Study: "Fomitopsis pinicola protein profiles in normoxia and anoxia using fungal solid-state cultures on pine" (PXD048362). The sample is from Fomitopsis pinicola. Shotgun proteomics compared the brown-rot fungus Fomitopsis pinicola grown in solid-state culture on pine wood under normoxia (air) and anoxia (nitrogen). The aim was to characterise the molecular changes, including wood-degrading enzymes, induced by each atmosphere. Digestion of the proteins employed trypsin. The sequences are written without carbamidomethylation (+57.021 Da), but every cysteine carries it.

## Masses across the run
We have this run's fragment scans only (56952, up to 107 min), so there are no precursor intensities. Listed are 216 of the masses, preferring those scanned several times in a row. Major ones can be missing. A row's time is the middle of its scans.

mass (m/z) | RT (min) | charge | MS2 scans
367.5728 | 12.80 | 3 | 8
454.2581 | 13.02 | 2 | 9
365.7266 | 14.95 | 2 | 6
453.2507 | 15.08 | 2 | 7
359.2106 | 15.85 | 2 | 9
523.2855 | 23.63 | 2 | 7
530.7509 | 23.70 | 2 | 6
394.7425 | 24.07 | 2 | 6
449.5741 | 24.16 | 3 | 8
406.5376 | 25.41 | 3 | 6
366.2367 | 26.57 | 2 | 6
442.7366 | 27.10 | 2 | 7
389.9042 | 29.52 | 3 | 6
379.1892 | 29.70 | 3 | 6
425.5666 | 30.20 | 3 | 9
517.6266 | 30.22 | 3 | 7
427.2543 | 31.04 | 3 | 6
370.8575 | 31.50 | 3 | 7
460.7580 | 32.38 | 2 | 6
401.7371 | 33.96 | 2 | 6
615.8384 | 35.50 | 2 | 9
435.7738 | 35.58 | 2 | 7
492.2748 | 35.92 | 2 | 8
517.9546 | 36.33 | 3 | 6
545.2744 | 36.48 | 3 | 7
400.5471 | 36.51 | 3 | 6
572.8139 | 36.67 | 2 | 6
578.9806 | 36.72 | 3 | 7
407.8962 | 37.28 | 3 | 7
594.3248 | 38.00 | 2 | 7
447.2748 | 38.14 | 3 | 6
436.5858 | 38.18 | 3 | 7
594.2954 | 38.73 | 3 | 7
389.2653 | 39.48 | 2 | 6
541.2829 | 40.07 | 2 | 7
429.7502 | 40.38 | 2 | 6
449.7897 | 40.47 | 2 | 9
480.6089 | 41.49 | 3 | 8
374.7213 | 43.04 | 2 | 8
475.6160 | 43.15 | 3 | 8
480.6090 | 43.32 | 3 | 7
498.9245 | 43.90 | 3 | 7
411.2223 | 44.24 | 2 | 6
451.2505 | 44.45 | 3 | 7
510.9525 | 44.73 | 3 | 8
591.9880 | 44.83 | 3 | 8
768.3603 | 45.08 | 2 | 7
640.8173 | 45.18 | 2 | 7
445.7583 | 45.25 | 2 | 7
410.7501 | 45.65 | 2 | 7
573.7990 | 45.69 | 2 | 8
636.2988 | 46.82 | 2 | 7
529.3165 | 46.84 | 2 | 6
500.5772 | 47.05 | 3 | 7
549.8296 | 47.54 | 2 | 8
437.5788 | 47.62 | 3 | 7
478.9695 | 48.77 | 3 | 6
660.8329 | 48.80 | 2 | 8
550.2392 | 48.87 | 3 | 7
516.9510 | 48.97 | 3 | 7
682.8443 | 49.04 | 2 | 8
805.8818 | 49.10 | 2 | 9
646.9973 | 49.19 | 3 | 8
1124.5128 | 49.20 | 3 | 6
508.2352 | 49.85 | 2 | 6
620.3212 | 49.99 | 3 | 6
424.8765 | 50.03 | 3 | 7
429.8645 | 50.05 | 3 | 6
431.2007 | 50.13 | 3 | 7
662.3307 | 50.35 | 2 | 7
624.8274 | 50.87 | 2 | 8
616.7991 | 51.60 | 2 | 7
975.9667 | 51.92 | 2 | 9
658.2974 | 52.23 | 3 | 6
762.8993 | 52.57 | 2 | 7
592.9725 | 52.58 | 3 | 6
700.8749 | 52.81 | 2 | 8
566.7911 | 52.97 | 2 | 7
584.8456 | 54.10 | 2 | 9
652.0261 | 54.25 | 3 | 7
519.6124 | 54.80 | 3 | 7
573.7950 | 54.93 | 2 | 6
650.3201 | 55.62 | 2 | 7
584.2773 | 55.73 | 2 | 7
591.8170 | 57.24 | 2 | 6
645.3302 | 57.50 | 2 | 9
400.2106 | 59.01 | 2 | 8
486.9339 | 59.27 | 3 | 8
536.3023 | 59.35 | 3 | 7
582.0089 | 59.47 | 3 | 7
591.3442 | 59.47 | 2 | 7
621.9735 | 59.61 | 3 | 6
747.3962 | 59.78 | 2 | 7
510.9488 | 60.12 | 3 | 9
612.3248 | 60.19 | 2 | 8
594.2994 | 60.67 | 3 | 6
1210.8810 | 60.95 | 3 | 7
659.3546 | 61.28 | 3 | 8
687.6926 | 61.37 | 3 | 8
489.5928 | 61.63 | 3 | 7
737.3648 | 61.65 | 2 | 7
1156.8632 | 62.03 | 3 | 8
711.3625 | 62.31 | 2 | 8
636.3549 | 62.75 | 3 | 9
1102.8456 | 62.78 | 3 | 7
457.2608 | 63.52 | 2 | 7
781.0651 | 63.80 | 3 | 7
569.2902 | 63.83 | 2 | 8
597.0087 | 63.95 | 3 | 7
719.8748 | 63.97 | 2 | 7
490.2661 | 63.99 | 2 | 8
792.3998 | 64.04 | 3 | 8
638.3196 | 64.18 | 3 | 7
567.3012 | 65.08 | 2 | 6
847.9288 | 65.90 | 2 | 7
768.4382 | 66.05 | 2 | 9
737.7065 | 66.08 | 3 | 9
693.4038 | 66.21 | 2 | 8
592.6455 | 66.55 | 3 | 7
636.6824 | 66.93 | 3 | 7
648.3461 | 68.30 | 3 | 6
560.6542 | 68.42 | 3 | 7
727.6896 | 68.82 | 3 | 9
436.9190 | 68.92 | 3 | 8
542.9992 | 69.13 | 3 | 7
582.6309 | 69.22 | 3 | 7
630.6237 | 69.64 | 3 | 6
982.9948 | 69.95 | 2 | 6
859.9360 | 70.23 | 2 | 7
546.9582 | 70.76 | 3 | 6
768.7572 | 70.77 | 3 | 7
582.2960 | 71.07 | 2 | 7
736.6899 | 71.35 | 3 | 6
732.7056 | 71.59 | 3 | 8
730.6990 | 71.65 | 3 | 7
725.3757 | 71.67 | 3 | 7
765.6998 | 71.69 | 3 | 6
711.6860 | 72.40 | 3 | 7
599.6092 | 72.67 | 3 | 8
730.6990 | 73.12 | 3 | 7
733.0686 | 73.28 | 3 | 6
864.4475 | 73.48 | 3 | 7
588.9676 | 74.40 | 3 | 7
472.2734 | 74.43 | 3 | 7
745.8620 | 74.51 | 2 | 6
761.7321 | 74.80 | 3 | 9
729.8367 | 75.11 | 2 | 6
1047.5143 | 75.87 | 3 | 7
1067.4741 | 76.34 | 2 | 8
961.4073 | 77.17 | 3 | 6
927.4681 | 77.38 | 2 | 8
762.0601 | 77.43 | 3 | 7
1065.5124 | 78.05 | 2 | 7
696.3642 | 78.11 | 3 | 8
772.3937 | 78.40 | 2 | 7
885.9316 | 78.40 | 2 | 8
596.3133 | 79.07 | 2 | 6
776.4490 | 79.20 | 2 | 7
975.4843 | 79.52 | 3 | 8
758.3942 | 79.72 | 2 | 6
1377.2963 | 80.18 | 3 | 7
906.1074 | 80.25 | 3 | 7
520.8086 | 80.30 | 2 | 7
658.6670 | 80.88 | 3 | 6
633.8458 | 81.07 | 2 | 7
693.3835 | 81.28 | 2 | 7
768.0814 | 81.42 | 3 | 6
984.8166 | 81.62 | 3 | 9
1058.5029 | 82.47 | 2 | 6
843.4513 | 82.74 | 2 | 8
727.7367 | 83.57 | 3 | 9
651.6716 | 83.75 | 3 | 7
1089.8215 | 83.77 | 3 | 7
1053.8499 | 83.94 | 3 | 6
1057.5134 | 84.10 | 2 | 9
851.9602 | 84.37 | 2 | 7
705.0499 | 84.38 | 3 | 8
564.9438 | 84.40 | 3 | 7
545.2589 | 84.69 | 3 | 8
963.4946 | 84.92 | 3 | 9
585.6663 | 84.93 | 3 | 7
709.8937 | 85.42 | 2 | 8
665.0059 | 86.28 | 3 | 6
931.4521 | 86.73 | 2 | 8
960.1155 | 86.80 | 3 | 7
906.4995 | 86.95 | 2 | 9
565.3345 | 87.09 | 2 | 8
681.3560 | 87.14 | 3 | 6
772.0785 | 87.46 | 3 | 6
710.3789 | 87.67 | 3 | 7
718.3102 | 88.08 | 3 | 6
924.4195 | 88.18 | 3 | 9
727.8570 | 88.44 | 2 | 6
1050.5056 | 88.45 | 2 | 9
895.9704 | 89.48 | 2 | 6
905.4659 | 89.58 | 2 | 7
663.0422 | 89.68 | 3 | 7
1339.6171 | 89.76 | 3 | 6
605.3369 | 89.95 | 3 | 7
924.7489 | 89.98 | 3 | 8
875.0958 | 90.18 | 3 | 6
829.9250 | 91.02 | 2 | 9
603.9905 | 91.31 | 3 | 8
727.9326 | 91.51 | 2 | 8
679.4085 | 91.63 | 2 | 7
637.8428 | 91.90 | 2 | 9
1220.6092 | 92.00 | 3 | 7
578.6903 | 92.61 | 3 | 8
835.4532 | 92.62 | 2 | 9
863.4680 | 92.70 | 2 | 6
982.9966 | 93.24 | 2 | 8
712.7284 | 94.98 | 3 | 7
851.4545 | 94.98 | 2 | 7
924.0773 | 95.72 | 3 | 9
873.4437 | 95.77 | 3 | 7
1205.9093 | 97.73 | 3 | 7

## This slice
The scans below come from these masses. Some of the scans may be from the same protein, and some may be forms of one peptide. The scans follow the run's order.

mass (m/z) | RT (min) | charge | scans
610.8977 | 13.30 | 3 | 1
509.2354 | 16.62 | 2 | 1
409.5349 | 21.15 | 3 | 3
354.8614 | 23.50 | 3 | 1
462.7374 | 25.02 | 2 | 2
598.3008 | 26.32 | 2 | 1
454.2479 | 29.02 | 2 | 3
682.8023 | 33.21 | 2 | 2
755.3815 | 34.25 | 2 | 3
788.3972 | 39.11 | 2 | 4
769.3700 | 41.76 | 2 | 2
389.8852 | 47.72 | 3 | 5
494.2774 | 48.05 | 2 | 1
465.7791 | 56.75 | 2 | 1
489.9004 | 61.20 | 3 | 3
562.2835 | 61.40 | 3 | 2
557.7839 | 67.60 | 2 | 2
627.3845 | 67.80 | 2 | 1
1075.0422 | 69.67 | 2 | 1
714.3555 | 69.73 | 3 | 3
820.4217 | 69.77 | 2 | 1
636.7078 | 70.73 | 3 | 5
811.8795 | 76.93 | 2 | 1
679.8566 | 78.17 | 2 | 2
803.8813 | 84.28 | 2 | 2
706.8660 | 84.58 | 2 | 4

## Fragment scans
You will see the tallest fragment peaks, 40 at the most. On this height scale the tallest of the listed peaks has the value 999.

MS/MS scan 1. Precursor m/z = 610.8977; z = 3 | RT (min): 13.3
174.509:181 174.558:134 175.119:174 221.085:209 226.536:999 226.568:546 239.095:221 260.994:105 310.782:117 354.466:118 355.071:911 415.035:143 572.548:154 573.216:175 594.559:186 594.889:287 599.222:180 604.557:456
Assigned peaks: none made
Call: no reliable match

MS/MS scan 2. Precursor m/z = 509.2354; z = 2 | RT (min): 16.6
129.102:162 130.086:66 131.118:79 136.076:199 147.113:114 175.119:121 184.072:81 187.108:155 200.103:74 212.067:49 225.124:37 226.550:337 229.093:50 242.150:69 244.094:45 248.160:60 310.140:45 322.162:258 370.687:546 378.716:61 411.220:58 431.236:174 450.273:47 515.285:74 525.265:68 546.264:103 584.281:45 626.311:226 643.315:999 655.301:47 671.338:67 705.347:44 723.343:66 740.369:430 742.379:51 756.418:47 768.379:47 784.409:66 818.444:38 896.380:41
Assigned peaks: 129.102 y(1)-H2O, 130.086 y(1)-NH3, 136.076 imm(Y), 147.113 y(1), 212.067 b(2)-NH3, 229.093 b(2), 248.160 y(2), 411.220 y(3), 525.265 y(4), 626.311 y(5)
Call: NNYTNYTK 99%

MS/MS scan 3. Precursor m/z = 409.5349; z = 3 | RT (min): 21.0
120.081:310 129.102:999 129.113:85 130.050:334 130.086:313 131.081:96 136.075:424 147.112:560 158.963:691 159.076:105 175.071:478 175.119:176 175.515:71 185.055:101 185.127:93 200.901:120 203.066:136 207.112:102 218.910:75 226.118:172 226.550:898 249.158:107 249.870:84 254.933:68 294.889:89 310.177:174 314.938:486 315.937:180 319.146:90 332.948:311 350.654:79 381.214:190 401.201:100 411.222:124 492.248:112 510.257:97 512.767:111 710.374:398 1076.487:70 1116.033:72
Assigned peaks: 129.102 y(1)-H2O, 130.086 y(1)-NH3, 136.075 imm(Y), 147.112 y(1), 175.071 a(2), 185.055 b(2)-H2O, 203.066 b(2), 310.177 y(2), 381.214 y(3), 401.201 internal SLEA, 411.222 y(7)-NH3++, 492.248 y(4)-H2O, 510.257 y(4), 512.767 y(9)++, 710.374 y(6)
Call: DSADKSLEAYK 99%

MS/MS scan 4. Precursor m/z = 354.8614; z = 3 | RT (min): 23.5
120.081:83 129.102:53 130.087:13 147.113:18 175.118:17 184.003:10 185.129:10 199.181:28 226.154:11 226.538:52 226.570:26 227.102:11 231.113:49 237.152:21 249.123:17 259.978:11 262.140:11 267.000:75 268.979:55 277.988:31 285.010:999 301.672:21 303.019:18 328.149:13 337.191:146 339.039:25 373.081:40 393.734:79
Assigned peaks: 120.081 imm(F), 175.118 y(1), 237.152 y(4)++, 249.123 a(2), 301.672 y(5)++, 337.191 y(6)++, 393.734 y(7)++
Call: EFLAEAARR 99%

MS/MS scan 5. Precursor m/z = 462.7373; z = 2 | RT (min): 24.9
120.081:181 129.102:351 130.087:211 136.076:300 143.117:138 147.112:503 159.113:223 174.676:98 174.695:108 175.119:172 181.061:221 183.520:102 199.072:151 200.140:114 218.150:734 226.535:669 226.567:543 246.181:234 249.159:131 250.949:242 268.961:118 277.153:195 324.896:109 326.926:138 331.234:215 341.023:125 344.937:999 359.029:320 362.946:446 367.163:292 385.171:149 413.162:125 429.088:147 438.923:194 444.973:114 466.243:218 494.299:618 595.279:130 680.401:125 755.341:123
Assigned peaks: 129.102 y(1)-H2O, 130.087 y(1)-NH3, 136.076 imm(Y), 147.112 y(1), 200.140 y(2)-H2O, 218.150 y(2), 331.234 y(3), 413.162 b(4)-H2O, 494.299 y(4), 680.401 y(6)
Call: EDSVYLAK 99%

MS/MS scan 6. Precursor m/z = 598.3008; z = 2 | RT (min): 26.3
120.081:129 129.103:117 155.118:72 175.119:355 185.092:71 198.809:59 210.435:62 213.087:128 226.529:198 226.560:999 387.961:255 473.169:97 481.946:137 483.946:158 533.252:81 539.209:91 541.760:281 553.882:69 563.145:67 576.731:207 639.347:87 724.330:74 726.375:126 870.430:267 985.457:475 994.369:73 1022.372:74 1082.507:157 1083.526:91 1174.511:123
Assigned peaks: 175.119 y(1), 541.760 y(10)++, 639.347 y(5), 726.375 y(6), 870.430 y(8), 985.457 y(9), 1082.507 y(10)
Call: IPDGSSTTVYR 99%

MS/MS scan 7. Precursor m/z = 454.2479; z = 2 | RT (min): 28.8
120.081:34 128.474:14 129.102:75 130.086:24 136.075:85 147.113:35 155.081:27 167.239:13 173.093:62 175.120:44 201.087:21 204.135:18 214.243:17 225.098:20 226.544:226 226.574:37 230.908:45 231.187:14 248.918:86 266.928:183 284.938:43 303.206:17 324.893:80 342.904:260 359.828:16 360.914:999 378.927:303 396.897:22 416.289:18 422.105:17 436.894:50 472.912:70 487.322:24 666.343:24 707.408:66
Assigned peaks: 129.102 y(1)-H2O, 130.086 y(1)-NH3, 136.075 imm(Y), 147.113 y(1), 173.093 a(2), 201.087 b(2), 303.206 y(3), 416.289 y(4), 487.322 y(5), 707.408 y(7)
Call: AEGYALGVK 90%

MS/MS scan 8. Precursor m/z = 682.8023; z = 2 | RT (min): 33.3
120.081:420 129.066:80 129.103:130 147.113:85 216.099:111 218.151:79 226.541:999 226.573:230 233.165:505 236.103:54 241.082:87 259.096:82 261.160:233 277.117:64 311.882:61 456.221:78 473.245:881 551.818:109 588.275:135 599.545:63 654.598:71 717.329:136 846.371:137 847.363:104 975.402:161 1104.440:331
Assigned peaks: 120.081 imm(F), 233.165 a(2), 261.160 b(2), 277.117 internal FE, 456.221 y(4)-NH3, 473.245 y(4), 588.275 y(5), 717.329 y(6), 846.371 y(7), 975.402 y(8), 1104.440 y(9)
Call: LFEEEEDPSNR 99%

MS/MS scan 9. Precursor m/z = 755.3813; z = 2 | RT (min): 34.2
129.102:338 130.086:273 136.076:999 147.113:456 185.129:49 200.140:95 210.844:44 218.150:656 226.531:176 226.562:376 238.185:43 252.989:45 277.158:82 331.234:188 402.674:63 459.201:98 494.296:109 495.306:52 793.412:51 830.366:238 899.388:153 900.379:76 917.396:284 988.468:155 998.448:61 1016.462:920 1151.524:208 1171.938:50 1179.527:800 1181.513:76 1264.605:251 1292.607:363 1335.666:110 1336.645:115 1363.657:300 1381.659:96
Against scan 5, this peptide measures about 585.29 Da heavier. Shared peaks include scan 5's y(1), y(2), y(3) and y(4).
Assigned peaks: 129.102 y(1)-H2O, 130.086 y(1)-NH3, 136.076 imm(Y), 147.113 y(1), 185.129 internal LA, 200.140 y(2)-H2O, 218.150 y(2), 331.234 y(3), 459.201 b(8)++, 494.296 y(4), 830.366 b(7), 899.388 b(8)-H2O, 917.396 b(8), 988.468 a(9), 998.448 b(9)-H2O, 1016.462 b(9), 1151.524 a(10), 1179.527 b(10), 1292.607 b(11), 1363.657 b(12)
Call: [Acetyl]-ATQSREDSVYLAK 99%

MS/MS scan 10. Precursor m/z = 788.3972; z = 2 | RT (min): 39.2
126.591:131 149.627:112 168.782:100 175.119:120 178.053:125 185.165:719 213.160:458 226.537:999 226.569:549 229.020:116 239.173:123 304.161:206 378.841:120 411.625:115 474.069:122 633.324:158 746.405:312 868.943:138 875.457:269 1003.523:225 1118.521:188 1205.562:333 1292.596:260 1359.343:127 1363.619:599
Assigned peaks: 175.119 y(1), 185.165 a(2), 213.160 b(2), 304.161 y(2), 633.324 y(5), 746.405 y(6), 875.457 y(7), 1118.521 y(9), 1205.562 y(10), 1292.596 y(11), 1363.619 y(12)
Call: LVASSDQELTVEER 99%

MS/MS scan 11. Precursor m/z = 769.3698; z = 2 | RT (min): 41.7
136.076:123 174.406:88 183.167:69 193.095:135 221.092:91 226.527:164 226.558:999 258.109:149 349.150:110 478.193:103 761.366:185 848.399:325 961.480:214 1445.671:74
Assigned peaks: 136.076 imm(Y), 193.095 a(2), 221.092 b(2), 258.109 internal QE, 349.150 b(3), 478.193 b(4), 761.366 y(7), 848.399 y(8), 961.480 y(9)
Call: GYQEVISPNMSNAK 90%

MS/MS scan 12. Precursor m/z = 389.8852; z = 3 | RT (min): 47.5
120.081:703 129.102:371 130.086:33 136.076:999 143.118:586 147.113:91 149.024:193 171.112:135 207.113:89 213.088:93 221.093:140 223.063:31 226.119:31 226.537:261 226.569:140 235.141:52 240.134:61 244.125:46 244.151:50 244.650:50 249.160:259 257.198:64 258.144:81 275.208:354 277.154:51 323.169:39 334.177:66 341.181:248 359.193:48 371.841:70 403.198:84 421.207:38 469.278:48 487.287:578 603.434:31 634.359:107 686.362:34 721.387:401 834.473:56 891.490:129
Assigned peaks: 120.081 imm(F), 129.102 y(1)-H2O, 130.086 y(1)-NH3, 136.076 imm(Y), 143.118 internal GI-CO, 147.113 y(1), 171.112 internal GI, 213.088 internal PD, 221.093 internal YG, 235.141 y(4)-H2O++, 240.134 internal GIS-H2O, 244.151 y(4)++, 249.160 a(2), 257.198 y(2)-H2O, 258.144 internal GIS, 275.208 y(2), 277.154 b(2), 334.177 b(3), 341.181 internal PDK, 421.207 internal YGIS, 469.278 y(4)-H2O, 487.287 y(4), 634.359 y(5), 721.387 y(6), 834.473 y(7), 891.490 y(8)
Call: IYGISFPDKK 99%

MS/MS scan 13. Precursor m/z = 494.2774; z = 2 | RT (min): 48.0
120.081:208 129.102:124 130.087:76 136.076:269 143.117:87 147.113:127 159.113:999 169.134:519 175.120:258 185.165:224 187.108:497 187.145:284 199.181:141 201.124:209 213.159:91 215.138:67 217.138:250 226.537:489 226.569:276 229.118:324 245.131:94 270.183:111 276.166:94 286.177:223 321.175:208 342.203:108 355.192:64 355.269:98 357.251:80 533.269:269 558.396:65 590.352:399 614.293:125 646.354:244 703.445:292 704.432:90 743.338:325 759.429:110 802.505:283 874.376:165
Assigned peaks: 175.120 y(1), 201.124 a(2), 229.118 b(2), 276.166 y(2), 342.203 b(3), 533.269 y(5), 646.354 y(6), 759.429 y(7)
Call: DLLIAGETR 99%
Likely interfering peptide: SVVLGIVSSK, charge 2, m/z 494.81; its peaks: 147.113 y(1), 187.108 b(2), 286.177 b(3), 321.175 y(3), 590.352 y(6), 802.505 y(8)

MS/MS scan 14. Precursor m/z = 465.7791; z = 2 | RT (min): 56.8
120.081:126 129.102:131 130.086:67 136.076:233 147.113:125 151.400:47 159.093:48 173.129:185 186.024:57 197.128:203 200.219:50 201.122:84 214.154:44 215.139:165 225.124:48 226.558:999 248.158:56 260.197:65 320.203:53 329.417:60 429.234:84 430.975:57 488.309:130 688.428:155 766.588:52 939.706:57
Assigned peaks: 129.102 y(1)-H2O, 130.086 y(1)-NH3, 147.113 y(1), 215.139 a(2), 225.124 b(2)-H2O, 260.197 y(2), 429.234 internal ITVD, 488.309 y(4), 688.428 y(6)
Call: EITVDLIK 98%

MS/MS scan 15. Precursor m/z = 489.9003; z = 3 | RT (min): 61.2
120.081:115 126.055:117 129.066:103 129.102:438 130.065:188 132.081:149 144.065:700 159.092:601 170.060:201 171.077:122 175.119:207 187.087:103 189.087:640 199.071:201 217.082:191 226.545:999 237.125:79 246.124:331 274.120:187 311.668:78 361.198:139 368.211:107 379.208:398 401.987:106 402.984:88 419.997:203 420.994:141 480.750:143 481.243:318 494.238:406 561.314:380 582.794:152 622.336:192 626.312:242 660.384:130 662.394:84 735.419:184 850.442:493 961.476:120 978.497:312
Assigned peaks: 120.081 imm(F), 159.092 imm(W), 175.119 y(1), 189.087 a(2), 199.071 b(2)-H2O, 217.082 b(2), 246.124 internal SW-CO, 274.120 internal SW, 311.668 y(5)++, 361.198 y(3)-H2O, 368.211 y(6)++, 379.208 y(3), 480.750 y(8)-H2O++, 481.243 y(8)-NH3++, 494.238 y(4), 582.794 y(9)++, 622.336 y(5), 626.312 y(10)++, 735.419 y(6), 850.442 y(7), 961.476 y(8)-NH3, 978.497 y(8)
Call: DTSWQDLKDFGR 99%

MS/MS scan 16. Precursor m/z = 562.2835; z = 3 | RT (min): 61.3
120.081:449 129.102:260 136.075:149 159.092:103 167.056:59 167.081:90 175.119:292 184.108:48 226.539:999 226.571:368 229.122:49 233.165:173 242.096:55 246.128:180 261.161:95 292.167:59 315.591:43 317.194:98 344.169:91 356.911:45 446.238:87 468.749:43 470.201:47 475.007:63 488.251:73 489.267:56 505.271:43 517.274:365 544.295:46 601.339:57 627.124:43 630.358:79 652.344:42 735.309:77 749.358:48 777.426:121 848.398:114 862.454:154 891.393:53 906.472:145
Assigned peaks: 120.081 imm(F), 136.075 imm(Y), 175.119 y(1), 242.096 b(2)-H2O, 317.194 y(3), 446.238 y(4), 517.274 y(5), 630.358 y(6), 777.426 y(7), 891.393 b(7)-NH3, 906.472 y(8)
Call: QMVEYKEFLAEAAR 99%

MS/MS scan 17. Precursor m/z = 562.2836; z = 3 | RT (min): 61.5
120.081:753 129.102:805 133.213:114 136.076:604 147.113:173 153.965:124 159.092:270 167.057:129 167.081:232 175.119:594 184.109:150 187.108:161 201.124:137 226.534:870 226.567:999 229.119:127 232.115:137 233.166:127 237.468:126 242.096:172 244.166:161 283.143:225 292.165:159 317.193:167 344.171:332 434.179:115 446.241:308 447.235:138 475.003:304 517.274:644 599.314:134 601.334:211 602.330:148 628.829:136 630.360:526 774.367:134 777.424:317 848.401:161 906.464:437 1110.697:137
The same precursor as scan 16 and at about the same time. Recurring here: that scan's y(1), y(3), y(4), y(5), y(6), y(7) and y(8).
Assigned peaks: 120.081 imm(F), 136.076 imm(Y), 175.119 y(1), 201.124 internal VE-CO, 229.119 internal VE, 232.115 a(2), 242.096 b(2)-H2O, 292.165 internal YK, 317.193 y(3), 446.241 y(4), 517.274 y(5), 599.314 y(10)++, 630.360 y(6), 777.424 y(7), 906.464 y(8)
Call: QMVEYKEFLAEAAR 99%

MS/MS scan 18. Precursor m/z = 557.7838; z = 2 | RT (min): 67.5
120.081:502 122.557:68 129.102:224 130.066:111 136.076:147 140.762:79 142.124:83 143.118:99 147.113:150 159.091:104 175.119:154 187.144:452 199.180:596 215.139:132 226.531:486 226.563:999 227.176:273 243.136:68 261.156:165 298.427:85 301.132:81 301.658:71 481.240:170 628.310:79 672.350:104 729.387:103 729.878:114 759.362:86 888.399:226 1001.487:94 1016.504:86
Assigned peaks: 120.081 imm(F), 129.102 y(1)-H2O, 136.076 imm(Y), 147.113 y(1), 199.180 a(2), 215.139 internal LE-CO, 227.176 b(2), 243.136 internal LE, 261.156 y(2), 481.240 y(4), 628.310 y(5), 759.362 y(6), 888.399 y(7), 1001.487 y(8)
Call: LLEMFGYNK 99%

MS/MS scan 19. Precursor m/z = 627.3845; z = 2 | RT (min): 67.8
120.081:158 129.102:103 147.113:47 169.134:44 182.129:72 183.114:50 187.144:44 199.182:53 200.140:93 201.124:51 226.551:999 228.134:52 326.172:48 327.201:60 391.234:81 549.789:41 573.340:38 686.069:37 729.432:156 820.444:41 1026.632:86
Assigned peaks: 120.081 imm(F), 129.102 y(1)-H2O, 147.113 y(1), 200.140 a(2), 228.134 b(2), 327.201 b(3), 391.234 y(3), 729.432 y(7), 1026.632 y(10)
Call: QVVVVPVAAPFK 90%

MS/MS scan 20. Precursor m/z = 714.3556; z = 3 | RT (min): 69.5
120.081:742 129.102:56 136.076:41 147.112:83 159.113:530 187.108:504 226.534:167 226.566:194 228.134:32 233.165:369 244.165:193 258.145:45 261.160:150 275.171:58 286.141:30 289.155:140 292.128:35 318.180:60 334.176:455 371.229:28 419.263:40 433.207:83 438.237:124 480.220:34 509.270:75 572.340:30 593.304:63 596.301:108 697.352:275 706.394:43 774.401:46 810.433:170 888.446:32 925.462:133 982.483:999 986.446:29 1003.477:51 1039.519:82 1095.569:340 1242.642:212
Assigned peaks: 120.081 imm(F), 129.102 y(1)-H2O, 147.112 y(1), 228.134 b(2), 244.165 y(2), 286.141 internal ADV, 433.207 internal FADV, 438.237 b(4)-H2O, 480.220 internal NDLH, 572.340 y(5), 593.304 b(5), 706.394 b(6), 774.401 y(7), 888.446 y(8), 986.446 y(9)-NH3, 1003.477 y(9), 1039.519 b(9)
Call: LNDLHIFADVDNSDNTLPK 98%
Likely interfering peptide: SVFLGDITSAYQK, charge 2, m/z 714.87; its peaks: 187.108 b(2), 275.171 y(2), 334.176 b(3), 509.270 y(4), 596.301 y(5), 697.352 y(6), 810.433 y(7), 925.462 y(8), 982.483 y(9), 1095.569 y(10), 1242.642 y(11)

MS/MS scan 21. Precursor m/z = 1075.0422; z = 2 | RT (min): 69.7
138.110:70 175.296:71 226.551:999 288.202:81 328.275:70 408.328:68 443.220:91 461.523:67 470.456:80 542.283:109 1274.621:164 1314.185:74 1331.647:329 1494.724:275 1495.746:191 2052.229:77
Assigned peaks: 288.202 y(2), 542.283 b(5), 1274.621 y(13), 1331.647 y(14), 1494.724 y(15)
Call: VAEELIYGPANVTSGASSDLR 90%

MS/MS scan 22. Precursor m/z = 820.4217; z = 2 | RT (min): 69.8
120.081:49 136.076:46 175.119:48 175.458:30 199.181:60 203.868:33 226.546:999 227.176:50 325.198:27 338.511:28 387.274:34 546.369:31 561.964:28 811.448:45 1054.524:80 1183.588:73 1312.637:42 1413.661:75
Assigned peaks: 120.081 imm(F), 136.076 imm(Y), 175.119 y(1), 199.181 a(2), 227.176 b(2), 387.274 y(3), 811.448 y(6), 1054.524 y(8), 1183.588 y(9), 1312.637 y(10), 1413.661 y(11)
Call: LLTEENENFYLVR 99%

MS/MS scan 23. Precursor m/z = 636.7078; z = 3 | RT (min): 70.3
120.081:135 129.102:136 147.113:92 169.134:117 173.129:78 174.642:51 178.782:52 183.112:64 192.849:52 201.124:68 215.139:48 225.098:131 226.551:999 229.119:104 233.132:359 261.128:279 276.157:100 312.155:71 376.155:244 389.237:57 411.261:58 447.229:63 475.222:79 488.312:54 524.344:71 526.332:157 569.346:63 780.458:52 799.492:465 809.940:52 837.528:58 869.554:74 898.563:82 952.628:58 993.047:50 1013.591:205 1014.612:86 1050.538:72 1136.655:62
Assigned peaks: none made
Call: no confident match

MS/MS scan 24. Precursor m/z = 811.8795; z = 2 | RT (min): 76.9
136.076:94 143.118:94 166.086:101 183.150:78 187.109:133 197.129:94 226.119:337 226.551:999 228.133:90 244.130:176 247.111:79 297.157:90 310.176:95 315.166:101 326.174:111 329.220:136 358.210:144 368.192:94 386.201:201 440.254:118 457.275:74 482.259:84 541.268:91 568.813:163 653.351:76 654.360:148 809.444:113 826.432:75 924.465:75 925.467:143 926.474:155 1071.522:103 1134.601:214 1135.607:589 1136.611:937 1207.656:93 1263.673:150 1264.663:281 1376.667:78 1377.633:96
Assigned peaks: 247.111 b(2), 1071.522 y(9), 1376.667 y(12)
Call: VM[Oxidation]TGFGFVEFESTR 60%; alternatively anything else 40%

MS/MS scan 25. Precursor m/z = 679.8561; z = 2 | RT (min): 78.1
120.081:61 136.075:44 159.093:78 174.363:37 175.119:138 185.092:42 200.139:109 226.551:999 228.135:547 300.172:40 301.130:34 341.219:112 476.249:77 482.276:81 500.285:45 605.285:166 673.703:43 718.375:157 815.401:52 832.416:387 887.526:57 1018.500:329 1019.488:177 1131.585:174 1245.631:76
Assigned peaks: 159.093 imm(W), 175.119 y(1), 200.139 a(2), 228.135 b(2), 300.172 internal LW, 301.130 internal WN, 341.219 b(3), 476.249 y(4), 605.285 y(5), 718.375 y(6), 815.401 y(7)-NH3, 832.416 y(7), 1018.500 y(8), 1131.585 y(9), 1245.631 y(10)
Call: INLWNLEVSDR 99%

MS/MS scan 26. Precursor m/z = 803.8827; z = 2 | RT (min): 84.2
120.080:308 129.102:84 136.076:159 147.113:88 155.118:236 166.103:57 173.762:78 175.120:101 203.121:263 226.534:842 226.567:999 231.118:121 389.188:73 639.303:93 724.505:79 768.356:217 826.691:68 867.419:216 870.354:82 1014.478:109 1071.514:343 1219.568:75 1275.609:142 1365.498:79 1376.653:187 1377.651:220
Assigned peaks: 120.080 imm(F), 175.120 y(1), 203.121 a(2), 231.118 b(2), 389.188 b(4), 639.303 y(5), 768.356 y(6), 867.419 y(7), 1014.478 y(8), 1071.514 y(9), 1275.609 y(11), 1376.653 y(12), 1377.651 y(12) 13C
Call: VMTGFGFVEFESTR 99%

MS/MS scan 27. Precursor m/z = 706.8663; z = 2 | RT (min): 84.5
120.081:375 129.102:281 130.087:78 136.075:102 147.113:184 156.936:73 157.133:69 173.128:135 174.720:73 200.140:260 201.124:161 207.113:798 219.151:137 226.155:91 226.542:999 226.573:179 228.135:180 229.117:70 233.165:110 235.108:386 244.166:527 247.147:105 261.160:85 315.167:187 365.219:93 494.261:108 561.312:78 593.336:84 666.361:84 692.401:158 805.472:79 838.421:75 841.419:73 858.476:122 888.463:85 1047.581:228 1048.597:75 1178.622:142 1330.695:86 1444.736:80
Assigned peaks: 120.081 imm(F), 129.102 y(1)-H2O, 130.087 y(1)-NH3, 147.113 y(1), 200.140 y(2)-H2O, 201.124 y(2)-NH3, 207.113 a(2), 235.108 b(2), 365.219 y(3), 494.261 y(4), 593.336 y(5), 692.401 y(6), 805.472 y(7), 1047.581 y(10), 1178.622 y(11)
Call: SFMGANIVVEFAK 99%

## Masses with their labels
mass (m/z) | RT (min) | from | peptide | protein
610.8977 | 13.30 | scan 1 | no label | -
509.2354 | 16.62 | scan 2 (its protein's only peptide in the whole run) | NNYTNYTK | General amidase (A0A165N196) (rests on one peptide)
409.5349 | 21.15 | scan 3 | DSADKSLEAYK | 14-3-3 domain-containing protein (S8E5Z7)
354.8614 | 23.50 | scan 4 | EFLAEAARR | Probable threonine--tRNA ligase, cytoplasmic (S8F2H6)
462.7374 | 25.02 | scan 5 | EDSVYLAK | 14-3-3 domain-containing protein (S8E5Z7)
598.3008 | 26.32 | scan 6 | IPDGSSTTVYR | Probable threonine--tRNA ligase, cytoplasmic (S8F2H6)
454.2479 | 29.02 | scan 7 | AEGYALGVK | Proline dehydrogenase (S8DP62)
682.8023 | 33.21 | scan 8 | LFEEEEDPSNR | Protein phosphatase PP2A regulatory subunit B (A0A165SH70)
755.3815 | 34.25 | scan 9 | [Acetyl]-ATQSREDSVYLAK | 14-3-3 domain-containing protein (S8E5Z7)
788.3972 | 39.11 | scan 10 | LVASSDQELTVEER | 14-3-3 domain-containing protein (S8E5Z7)
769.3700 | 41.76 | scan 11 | GYQEVISPNMSNAK | Probable threonine--tRNA ligase, cytoplasmic (S8F2H6)
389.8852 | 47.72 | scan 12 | IYGISFPDKK | Probable threonine--tRNA ligase, cytoplasmic (S8F2H6)
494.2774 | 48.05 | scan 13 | DLLIAGETR | AAA+ ATPase domain-containing protein (S8G797)
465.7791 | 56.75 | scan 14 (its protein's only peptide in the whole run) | EITVDLIK | Ubiquitin-activating enzyme E1 1 (A0A165U2E4) (rests on one peptide)
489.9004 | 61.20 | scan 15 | DTSWQDLKDFGR | RRM domain-containing protein (S8E2L3)
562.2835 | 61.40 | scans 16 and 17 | QMVEYKEFLAEAAR | Probable threonine--tRNA ligase, cytoplasmic (S8F2H6)
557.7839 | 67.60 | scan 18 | LLEMFGYNK | Probable threonine--tRNA ligase, cytoplasmic (S8F2H6)
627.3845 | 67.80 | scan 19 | QVVVVPVAAPFK | Probable threonine--tRNA ligase, cytoplasmic (S8F2H6)
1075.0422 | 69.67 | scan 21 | VAEELIYGPANVTSGASSDLR | AAA+ ATPase domain-containing protein (S8G797)
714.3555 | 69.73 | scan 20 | LNDLHIFADVDNSDNTLPK | Probable threonine--tRNA ligase, cytoplasmic (S8F2H6)
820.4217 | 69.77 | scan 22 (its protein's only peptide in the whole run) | LLTEENENFYLVR | Uncharacterized protein (S8FEU0) (rests on one peptide)
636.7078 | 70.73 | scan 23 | no label | -
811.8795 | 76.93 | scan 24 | VM[Oxidation]TGFGFVEFESTR (uncertain) | RRM domain-containing protein (S8E2L3), if the peptide is right
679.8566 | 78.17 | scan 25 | INLWNLEVSDR | Protein phosphatase PP2A regulatory subunit B (A0A165SH70)
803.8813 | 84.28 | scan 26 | VMTGFGFVEFESTR | RRM domain-containing protein (S8E2L3)
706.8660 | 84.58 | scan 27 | SFMGANIVVEFAK | RRM domain-containing protein (S8E2L3)

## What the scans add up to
- Scans 3, 5, 9 and 10: 4 peptides of 14-3-3 domain-containing protein (FOMPIDRAFT_1031284, S8E5Z7, Fomitopsis schrenkii). These scans cover residues 2-14, 31-44 and 145-155 of its 254 residues.
- Scans 4, 6, 11, 12, 16, 17, 18, 19 and 20: 8 peptides of Probable threonine--tRNA ligase, cytoplasmic (FOMPIDRAFT_1026618, S8F2H6, Fomitopsis schrenkii). These scans cover residues 223-231, 241-251, 295-319, 366-379, 623-634 and 644-662 of its 728 residues.
- Scans 8 and 25: 2 peptides of Protein phosphatase PP2A regulatory subunit B (DAEQUDRAFT_763469, A0A165SH70, Daedalea quercina). These scans cover residues 197-207 and 265-275 of its 449 residues.
- Scans 13 and 21: 2 peptides of AAA+ ATPase domain-containing protein (FOMPIDRAFT_1021144, S8G797, Fomitopsis schrenkii). These scans cover residues 644-664 and 708-716 of its 777 residues.
- Scans 15, 26 and 27: 3 peptides of RRM domain-containing protein (FOMPIDRAFT_1031130, S8E2L3, Fomitopsis schrenkii). These scans cover residues 34-47, 60-72 and 105-116 of its 311 residues. Scan 24 may belong here too.